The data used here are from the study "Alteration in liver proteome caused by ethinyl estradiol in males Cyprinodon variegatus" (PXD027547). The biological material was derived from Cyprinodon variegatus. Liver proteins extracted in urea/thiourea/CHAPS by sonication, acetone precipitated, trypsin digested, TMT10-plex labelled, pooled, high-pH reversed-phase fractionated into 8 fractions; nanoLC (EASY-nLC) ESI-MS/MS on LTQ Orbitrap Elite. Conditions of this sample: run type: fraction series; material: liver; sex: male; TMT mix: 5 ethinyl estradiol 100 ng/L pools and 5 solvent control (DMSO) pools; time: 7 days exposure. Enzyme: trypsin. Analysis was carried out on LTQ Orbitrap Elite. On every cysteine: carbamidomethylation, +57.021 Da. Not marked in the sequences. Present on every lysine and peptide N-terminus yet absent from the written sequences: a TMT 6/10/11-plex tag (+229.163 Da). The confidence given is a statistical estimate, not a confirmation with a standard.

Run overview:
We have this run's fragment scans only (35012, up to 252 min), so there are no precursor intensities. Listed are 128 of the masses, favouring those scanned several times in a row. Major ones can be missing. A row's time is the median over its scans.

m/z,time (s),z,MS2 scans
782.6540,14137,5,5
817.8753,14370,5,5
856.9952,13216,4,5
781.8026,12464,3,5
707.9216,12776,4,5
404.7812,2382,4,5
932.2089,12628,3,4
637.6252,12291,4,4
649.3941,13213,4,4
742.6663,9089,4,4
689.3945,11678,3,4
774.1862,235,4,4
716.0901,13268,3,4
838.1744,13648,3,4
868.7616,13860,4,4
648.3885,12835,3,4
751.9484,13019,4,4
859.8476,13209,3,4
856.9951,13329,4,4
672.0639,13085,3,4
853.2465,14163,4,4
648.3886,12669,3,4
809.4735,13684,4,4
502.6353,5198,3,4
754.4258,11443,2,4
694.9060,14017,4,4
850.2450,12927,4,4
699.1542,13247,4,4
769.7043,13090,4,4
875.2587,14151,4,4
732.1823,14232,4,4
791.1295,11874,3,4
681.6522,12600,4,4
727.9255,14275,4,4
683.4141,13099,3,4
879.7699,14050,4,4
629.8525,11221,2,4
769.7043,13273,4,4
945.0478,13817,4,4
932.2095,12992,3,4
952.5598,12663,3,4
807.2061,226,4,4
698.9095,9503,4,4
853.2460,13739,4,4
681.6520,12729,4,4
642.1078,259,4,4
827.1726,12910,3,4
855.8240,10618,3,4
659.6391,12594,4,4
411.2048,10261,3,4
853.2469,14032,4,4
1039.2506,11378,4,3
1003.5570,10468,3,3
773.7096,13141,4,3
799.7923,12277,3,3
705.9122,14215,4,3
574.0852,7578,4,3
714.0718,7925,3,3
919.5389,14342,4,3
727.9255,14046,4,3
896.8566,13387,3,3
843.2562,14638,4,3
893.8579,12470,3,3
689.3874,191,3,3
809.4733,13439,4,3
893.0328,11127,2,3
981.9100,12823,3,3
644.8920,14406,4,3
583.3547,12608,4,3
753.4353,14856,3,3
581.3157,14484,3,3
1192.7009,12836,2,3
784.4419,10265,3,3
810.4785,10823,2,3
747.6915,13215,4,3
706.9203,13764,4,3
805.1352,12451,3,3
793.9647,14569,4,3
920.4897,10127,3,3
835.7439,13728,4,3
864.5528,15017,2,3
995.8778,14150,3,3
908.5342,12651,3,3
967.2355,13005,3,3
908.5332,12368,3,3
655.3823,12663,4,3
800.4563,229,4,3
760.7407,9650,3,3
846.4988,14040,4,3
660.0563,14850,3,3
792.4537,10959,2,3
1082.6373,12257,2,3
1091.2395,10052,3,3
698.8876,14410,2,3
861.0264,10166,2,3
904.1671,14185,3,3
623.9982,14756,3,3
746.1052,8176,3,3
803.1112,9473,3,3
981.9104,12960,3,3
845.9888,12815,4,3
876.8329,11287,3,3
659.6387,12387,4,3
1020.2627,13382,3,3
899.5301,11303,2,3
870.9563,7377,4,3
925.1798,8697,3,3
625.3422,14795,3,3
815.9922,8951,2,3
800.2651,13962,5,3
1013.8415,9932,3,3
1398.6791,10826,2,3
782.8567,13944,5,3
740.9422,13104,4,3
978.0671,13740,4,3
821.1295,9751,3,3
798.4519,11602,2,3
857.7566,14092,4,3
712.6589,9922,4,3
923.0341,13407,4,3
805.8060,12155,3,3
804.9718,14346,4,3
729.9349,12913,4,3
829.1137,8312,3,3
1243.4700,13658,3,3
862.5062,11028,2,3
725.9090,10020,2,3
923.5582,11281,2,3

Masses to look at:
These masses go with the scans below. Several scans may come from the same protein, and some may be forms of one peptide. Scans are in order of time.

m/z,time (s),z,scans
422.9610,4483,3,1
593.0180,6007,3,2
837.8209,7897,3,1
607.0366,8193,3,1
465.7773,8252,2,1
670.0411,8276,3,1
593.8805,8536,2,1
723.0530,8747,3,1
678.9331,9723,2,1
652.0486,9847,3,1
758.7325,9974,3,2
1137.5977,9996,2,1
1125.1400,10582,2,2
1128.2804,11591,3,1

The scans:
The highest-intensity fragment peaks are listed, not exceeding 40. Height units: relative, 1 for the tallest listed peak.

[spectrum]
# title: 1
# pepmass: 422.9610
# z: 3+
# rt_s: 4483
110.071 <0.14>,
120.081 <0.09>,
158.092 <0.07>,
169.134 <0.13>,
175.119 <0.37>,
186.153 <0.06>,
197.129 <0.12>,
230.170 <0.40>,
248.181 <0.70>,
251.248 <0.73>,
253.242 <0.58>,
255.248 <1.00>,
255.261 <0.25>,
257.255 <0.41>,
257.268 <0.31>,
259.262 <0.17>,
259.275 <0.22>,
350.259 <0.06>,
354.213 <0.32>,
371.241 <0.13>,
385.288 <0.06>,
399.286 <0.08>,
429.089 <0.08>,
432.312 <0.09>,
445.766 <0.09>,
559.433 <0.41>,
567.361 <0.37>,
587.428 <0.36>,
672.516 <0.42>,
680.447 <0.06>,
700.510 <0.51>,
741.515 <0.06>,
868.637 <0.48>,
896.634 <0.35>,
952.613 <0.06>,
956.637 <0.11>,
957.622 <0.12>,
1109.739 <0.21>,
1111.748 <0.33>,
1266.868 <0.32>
Explained peaks:
ion	m/z
y1	175.12
y3	371.24
y5	567.36
y6	680.45
b1	587.43
b2	700.51
b3 2+	399.29
b4	896.63
y1-NH3	158.09
y3-NH3	354.21
a1	559.43
a2	672.52
a4	868.64
parent	1266.87
whole tag	230.17
First choice: KIPVPVR (confidence 0.99)

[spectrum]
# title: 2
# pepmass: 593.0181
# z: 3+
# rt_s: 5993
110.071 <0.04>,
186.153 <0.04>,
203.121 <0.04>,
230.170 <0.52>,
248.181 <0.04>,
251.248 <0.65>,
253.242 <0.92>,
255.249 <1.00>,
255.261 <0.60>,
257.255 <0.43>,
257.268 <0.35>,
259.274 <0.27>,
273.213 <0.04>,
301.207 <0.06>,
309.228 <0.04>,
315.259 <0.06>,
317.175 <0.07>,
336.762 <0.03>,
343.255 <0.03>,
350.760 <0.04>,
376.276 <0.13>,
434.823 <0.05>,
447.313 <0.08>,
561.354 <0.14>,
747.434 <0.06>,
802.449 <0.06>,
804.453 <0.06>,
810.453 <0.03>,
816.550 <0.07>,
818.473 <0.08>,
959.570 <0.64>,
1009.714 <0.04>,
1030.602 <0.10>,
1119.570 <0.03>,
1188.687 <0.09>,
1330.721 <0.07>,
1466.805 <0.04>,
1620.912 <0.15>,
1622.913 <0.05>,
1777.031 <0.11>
Explained peaks:
ion	m/z
y1	376.28
y2	447.31
y3	561.35
y4	747.43
y5	818.47
y7	1119.57
b1	301.21
b4	959.57
b5	1030.60
b7	1330.72
a1	273.21
a3	816.55
parent	1777.03
whole tag	230.17
First choice: AKWDAWNAK (confidence 0.99)

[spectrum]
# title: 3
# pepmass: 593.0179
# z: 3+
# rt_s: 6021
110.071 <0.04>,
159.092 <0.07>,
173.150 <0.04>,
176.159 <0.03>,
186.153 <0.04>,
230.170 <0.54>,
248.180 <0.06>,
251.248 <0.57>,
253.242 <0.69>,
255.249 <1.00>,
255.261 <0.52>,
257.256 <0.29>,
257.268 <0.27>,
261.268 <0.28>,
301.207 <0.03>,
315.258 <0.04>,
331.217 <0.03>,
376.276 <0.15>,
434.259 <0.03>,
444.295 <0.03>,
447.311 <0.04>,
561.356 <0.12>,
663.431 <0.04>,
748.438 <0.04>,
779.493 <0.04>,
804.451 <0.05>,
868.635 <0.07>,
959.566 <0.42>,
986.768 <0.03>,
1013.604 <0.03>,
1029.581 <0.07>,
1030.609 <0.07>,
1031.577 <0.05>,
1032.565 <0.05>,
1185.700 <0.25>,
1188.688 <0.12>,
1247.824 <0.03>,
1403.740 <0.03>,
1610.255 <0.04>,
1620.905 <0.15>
The same precursor as scan 2 and at about the same time. The peaks in common include scan 2's b1, b4, b5, y1, y2 and y3.
Explained peaks:
ion	m/z
y1	376.28
y2	447.31
y3	561.36
b1	301.21
b4	959.57
b5	1030.61
W immonium	159.09
whole tag	230.17
First choice: AKWDAWNAK (confidence 0.90)

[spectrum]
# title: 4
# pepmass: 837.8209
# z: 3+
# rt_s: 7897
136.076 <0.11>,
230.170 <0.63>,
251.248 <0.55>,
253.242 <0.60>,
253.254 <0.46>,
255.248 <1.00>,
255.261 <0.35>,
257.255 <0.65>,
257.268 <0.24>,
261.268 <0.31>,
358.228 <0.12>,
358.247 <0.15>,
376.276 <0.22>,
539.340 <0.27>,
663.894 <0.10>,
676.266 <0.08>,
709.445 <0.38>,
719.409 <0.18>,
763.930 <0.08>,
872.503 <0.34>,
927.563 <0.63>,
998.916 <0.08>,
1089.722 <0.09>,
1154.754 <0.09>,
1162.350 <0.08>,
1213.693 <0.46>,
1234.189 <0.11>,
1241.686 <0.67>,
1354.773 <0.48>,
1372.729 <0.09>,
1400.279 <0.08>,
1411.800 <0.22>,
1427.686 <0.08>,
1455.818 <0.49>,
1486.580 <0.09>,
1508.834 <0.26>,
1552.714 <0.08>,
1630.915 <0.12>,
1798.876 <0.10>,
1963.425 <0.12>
Explained peaks:
ion	m/z
y1	376.28
y2	539.34
y4	709.45
y5	872.50
b1	358.23
b2 2+	358.25
b4	927.56
b7	1241.69
b8	1354.77
b9	1455.82
b10 2+	763.93
b9-H2O 2+	719.41
b10-H2O	1508.83
a7	1213.69
Y immonium	136.08
whole tag	230.17
First choice: QKPDQGELTALYGLYK (confidence 0.99)

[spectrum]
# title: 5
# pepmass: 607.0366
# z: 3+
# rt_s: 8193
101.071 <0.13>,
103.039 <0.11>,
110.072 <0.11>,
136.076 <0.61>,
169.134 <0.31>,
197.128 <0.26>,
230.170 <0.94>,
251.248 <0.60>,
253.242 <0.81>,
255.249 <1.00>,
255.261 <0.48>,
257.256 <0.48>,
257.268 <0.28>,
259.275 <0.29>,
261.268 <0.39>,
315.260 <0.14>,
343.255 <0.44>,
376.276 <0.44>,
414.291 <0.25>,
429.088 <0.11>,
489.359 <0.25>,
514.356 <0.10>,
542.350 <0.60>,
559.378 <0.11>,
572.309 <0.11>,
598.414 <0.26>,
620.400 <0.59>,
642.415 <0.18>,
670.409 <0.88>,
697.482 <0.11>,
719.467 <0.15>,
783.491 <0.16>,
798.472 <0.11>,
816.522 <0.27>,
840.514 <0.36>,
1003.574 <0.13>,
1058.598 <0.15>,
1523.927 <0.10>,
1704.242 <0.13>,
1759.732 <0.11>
Explained peaks:
ion	m/z
y1	376.28
y2	489.36
y3	620.40
y4	719.47
y5	816.52
b1	343.26
b2	414.29
b3	542.35
b4	670.41
b5	783.49
b6	840.51
b7	1003.57
a1	315.26
a3	514.36
a4	642.42
PV-CO internal	169.13
PV internal	197.13
Q immonium	101.07
Y immonium	136.08
whole tag	230.17
First choice: IAQQIGYPVMIK (confidence 0.99)

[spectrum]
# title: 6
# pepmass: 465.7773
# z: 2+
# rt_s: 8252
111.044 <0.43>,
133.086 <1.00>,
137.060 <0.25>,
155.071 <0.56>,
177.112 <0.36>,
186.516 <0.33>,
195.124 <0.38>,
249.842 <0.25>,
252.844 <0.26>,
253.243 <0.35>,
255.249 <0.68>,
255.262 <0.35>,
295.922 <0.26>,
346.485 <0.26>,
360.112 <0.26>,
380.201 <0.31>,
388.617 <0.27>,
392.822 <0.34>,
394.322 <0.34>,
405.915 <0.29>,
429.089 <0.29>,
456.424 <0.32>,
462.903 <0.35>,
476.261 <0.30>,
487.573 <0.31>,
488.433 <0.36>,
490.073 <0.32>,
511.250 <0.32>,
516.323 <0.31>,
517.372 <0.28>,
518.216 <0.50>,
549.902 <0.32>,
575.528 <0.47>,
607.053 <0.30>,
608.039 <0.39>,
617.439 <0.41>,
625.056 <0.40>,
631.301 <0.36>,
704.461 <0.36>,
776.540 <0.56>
Explained peaks: none made
First choice: no peptide assigned

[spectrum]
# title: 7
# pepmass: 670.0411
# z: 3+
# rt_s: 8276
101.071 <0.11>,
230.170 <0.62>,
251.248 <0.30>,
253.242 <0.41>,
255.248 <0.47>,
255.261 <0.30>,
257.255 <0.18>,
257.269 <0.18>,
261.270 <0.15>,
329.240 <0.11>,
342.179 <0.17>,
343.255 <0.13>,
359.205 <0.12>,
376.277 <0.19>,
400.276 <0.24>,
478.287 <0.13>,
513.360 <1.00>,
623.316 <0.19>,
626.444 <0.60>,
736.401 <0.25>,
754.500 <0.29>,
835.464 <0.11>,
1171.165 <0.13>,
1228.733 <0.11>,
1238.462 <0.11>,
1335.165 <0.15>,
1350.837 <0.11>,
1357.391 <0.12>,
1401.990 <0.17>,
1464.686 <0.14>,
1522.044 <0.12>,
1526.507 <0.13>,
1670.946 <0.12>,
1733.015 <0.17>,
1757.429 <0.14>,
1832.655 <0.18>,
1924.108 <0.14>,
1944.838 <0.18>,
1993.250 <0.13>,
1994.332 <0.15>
Explained peaks:
ion	m/z
y3	359.21
y5	623.32
y6	736.40
y7	835.46
b1	329.24
b2	400.28
b3	513.36
b4	626.44
b5	754.50
y3-NH3	342.18
Q immonium	101.07
whole tag	230.17
First choice: VALLQTCSAVLYTPSR (confidence 0.99)

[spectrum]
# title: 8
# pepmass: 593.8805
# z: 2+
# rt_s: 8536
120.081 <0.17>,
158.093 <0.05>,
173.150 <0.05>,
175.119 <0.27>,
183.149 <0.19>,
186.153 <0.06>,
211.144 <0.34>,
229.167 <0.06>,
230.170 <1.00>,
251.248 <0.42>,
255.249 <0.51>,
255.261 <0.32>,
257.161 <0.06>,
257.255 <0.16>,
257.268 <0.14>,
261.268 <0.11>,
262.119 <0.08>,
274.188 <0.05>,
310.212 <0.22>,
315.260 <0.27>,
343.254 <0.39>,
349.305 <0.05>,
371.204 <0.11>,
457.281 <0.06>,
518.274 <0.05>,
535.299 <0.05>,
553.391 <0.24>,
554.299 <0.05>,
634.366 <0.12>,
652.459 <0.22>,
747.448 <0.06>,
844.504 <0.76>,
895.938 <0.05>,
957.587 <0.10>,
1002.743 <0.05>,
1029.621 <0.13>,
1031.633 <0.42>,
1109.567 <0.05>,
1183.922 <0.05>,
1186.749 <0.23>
Explained peaks:
ion	m/z
y1	175.12
y2	274.19
y4	535.30
y5	634.37
y6	747.45
y7	844.50
b1	343.25
b3	553.39
b4	652.46
y1-NH3	158.09
y2-NH3	257.16
y3-NH3	371.20
y4-NH3	518.27
a1	315.26
parent	1186.75
PLV internal	310.21
PLVF internal	457.28
F immonium	120.08
whole tag	230.17
First choice: LPLVFNVR (confidence 0.99)

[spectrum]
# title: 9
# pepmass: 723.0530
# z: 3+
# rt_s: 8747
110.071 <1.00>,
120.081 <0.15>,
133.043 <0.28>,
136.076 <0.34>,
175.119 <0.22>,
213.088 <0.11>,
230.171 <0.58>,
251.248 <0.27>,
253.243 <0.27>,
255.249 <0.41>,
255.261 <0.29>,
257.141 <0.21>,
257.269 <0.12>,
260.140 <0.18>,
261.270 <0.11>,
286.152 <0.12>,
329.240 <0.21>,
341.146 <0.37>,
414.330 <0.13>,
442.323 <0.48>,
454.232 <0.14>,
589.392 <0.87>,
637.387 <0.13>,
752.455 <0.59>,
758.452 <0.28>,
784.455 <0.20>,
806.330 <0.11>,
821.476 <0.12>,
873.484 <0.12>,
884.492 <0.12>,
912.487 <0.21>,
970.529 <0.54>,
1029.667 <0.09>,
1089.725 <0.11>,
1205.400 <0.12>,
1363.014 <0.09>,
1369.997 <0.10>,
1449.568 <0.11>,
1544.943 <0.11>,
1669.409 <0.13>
Explained peaks:
ion	m/z
y1	175.12
y6	758.45
y7	873.48
y8	970.53
b1	329.24
b2	442.32
b3	589.39
b4	752.46
b5	912.49
y2-NH3	286.15
a2	414.33
a5	884.49
PD internal	213.09
PDQ internal	341.15
PDQL internal	454.23
H immonium	110.07
F immonium	120.08
C(cam) immonium	133.04
Y immonium	136.08
whole tag	230.17
First choice: VLFYCHFPDQLLTQR at M+1 (confidence 0.99)

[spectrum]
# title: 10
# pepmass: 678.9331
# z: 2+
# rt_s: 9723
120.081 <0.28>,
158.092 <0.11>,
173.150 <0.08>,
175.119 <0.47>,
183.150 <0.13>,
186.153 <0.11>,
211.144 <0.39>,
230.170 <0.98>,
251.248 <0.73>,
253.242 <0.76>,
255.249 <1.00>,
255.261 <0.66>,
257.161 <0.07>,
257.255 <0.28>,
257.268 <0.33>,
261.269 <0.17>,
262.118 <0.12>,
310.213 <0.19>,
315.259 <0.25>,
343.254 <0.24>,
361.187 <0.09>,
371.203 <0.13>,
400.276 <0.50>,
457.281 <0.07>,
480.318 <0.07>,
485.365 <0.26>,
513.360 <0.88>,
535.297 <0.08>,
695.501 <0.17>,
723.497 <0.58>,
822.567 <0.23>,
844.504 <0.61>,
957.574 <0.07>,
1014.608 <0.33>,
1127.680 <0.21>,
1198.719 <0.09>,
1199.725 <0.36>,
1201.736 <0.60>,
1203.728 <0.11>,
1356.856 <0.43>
Relative to scan 8, the neutral mass is about 170.11 Da heavier. Recurring here: scan 8's b1, y1, y4 and y7. Moved by the same mass: that scan's b3 to 723.50 (b5 here), b4 to 822.57 (b6 here).
Explained peaks:
ion	m/z
y1	175.12
y4	535.30
y7	844.50
y9	1014.61
b1	343.25
b2	400.28
b3	513.36
b5	723.50
b6	822.57
y1-NH3	158.09
y2-NH3	257.16
y3-NH3	371.20
a1	315.26
a3	485.37
a5	695.50
parent	1356.86
PLV internal	310.21
VFN internal	361.19
PLVF internal	457.28
F immonium	120.08
whole tag	230.17
First choice: LGLPLVFNVR (confidence 0.99)

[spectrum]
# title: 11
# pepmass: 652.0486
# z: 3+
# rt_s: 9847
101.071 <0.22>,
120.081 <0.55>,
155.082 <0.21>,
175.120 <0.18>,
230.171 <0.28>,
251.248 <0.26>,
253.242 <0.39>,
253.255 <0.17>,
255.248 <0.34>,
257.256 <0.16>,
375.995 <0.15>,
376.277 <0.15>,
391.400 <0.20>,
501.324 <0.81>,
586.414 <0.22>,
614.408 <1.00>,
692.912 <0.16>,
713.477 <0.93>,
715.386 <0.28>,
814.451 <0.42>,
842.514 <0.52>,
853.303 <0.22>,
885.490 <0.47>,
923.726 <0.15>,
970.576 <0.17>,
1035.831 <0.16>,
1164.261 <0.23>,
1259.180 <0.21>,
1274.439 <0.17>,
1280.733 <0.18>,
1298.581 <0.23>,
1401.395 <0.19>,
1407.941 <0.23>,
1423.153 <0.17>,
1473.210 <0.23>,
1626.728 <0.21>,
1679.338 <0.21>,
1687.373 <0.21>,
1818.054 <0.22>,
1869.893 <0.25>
Explained peaks:
ion	m/z
y1	175.12
y6	715.39
y7	814.45
y8	885.49
b3	501.32
b4	614.41
b5	713.48
b6	842.51
b7	970.58
a4	586.41
Q immonium	101.07
whole tag	230.17
First choice: LASIVEQVAVLQNQGR (confidence 0.99)

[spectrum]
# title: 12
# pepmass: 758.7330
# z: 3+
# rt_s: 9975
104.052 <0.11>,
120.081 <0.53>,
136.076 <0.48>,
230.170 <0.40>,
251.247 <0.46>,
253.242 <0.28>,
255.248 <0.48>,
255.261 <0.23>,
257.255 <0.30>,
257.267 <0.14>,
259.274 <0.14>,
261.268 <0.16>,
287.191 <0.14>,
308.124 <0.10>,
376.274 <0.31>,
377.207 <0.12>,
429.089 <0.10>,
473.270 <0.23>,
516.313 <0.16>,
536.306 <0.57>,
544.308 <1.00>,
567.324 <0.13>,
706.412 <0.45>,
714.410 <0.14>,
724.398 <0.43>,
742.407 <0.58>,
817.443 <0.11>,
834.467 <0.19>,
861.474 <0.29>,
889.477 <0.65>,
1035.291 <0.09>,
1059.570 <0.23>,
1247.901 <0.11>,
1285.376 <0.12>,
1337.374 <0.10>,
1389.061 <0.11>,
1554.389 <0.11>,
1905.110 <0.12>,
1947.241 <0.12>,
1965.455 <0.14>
Explained peaks:
ion	m/z
y1	376.27
y2	536.31
y4	706.41
y5	834.47
b1	287.19
b2	473.27
b3	544.31
b5	742.41
b6	889.48
b8	1059.57
y5-NH3	817.44
b5-H2O	724.40
a3	516.31
a5	714.41
a6	861.47
GYS internal	308.12
M immonium	104.05
F immonium	120.08
Y immonium	136.08
whole tag	230.17
First choice: GWAPTFIGYSMQGLCK (confidence 0.99)

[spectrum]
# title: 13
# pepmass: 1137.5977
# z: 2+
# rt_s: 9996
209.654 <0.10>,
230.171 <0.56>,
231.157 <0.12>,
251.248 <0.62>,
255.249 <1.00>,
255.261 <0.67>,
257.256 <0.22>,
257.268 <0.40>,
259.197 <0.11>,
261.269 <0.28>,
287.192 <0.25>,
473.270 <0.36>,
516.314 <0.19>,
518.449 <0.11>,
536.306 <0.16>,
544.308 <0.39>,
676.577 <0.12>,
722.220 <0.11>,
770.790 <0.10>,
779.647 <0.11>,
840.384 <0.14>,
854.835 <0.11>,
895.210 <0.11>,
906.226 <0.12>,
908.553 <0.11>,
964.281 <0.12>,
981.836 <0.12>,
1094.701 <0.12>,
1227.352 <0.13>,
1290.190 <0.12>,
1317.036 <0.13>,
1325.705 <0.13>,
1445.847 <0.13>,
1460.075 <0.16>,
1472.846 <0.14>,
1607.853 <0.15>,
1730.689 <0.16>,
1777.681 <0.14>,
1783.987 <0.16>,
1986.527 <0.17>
The same neutral mass as scan 12, in a different charge state and at about the same time. Recurring here: scan 12's b1, b2, b3 and y2.
Explained peaks:
ion	m/z
y2	536.31
b1	287.19
b2	473.27
b3	544.31
a1	259.20
a3	516.31
whole tag	230.17
First choice: GWAPTFIGYSMQGLCK (confidence 0.90)

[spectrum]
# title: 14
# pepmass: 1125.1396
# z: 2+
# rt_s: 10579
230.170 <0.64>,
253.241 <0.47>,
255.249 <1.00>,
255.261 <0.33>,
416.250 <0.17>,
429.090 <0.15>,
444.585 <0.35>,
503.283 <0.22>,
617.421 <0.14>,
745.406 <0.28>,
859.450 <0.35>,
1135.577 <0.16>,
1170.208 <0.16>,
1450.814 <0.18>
Explained peaks:
ion	m/z
y3	617.42
b1	416.25
b2	503.28
b4	745.41
b5	859.45
whole tag	230.17
First choice: WSIENIAFGSGGALLQK (confidence 0.90)

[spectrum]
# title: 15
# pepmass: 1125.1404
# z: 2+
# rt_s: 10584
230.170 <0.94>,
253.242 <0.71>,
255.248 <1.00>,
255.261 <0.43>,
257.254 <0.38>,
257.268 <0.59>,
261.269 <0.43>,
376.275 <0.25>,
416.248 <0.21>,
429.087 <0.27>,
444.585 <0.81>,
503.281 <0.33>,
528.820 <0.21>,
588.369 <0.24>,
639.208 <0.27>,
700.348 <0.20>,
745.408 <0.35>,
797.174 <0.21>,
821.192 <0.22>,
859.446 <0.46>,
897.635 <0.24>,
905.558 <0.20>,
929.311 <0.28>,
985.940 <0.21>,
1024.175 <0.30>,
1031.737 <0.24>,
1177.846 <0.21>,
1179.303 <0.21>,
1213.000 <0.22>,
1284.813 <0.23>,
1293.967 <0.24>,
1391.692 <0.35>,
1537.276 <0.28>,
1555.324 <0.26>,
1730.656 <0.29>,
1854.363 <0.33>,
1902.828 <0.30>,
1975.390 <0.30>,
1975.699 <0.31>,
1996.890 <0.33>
Same precursor as scan 14 and at about the same time. The peaks in common include that scan's b1, b2, b4 and b5.
Explained peaks:
ion	m/z
y1	376.28
b1	416.25
b2	503.28
b4	745.41
b5	859.45
a3	588.37
whole tag	230.17
First choice: WSIENIAFGSGGALLQK (confidence 0.90)

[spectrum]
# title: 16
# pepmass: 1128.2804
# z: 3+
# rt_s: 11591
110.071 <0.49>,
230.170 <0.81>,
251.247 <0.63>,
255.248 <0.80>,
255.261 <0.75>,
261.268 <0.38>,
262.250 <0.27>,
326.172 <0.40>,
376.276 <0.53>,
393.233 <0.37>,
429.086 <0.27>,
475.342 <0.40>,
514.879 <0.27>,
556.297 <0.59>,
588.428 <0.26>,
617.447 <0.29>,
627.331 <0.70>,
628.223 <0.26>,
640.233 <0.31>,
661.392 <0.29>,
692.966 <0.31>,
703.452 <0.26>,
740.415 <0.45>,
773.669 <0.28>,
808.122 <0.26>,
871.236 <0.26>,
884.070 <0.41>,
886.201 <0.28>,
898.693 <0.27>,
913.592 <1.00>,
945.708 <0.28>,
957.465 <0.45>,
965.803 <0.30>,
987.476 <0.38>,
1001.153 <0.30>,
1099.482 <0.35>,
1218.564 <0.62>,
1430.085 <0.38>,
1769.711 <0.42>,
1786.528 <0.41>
Explained peaks:
ion	m/z
y1	376.28
y2	475.34
y3	588.43
y4	703.45
y6	913.59
b1	393.23
b2	556.30
b3	627.33
b4	740.42
b6	957.47
b9	1218.56
PLD internal	326.17
H immonium	110.07
whole tag	230.17
First choice: YYALCGFGGILSCGLTHTAVVPLDLVK (confidence 0.90)

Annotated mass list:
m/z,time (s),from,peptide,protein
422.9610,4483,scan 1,KIPVPVR,protein-synthesizing GTPase (A0A3Q2FYI5)
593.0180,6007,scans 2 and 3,AKWDAWNAK,"Diazepam binding inhibitor, acyl-CoA binding protein (A0A3Q2GR28)"
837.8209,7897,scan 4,QKPDQGELTALYGLYK,"Diazepam binding inhibitor, acyl-CoA binding protein (A0A3Q2GR28)"
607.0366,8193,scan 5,IAQQIGYPVMIK,"Propionyl-CoA carboxylase alpha chain, mitochondrial (A0A3Q2E016)"
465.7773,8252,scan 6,unknown,-
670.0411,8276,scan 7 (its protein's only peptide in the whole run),VALLQTCSAVLYTPSR,"Alpha-1,3/1,6-mannosyltransferase ALG2 (A0A3Q2CQ57) (rests on one peptide)"
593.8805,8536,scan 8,LPLVFNVR,UDP-glucuronosyltransferase (A0A3Q2CUY6)
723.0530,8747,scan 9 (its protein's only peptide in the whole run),VLFYCHFPDQLLTQR at M+1,"Alpha-1,3/1,6-mannosyltransferase ALG2 (A0A3Q2CQ57) (rests on one peptide)"
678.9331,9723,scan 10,LGLPLVFNVR,UDP-glucuronosyltransferase (A0A3Q2CUY6)
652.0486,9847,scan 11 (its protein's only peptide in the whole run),LASIVEQVAVLQNQGR,Delta-1-pyrroline-5-carboxylate synthase (A0A3Q2GMN9) (rests on one peptide)
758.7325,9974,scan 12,GWAPTFIGYSMQGLCK,Solute carrier family 25 member 3 (A0A3Q2DGA7)
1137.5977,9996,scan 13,GWAPTFIGYSMQGLCK,Solute carrier family 25 member 3 (A0A3Q2DGA7)
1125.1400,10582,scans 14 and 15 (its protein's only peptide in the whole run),WSIENIAFGSGGALLQK,Nicotinamide phosphoribosyltransferase (A0A3Q2C6D6) (rests on one peptide)
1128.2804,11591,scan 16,YYALCGFGGILSCGLTHTAVVPLDLVK,Solute carrier family 25 member 3 (A0A3Q2DGA7)

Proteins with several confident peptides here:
- Scans 2, 3 and 4: 2 peptides of Diazepam binding inhibitor, acyl-CoA binding protein (A0A3Q2GR28). These scans cover residues 17-32 and 53-61 of its 86 residues.
- Scans 7 and 9: 2 peptides of Alpha-1,3/1,6-mannosyltransferase ALG2 (A0A3Q2CQ57). These scans cover residues 134-148 and 312-327 of its 419 residues.
- Scans 8 and 10: 2 peptides of UDP-glucuronosyltransferase (A0A3Q2CUY6). These scans cover residues 164-173 of its 526 residues.
- Scans 12, 13 and 16: 2 peptides of Solute carrier family 25 member 3 (A0A3Q2DGA7). These scans cover residues 55-81 and 113-128 of its 302 residues.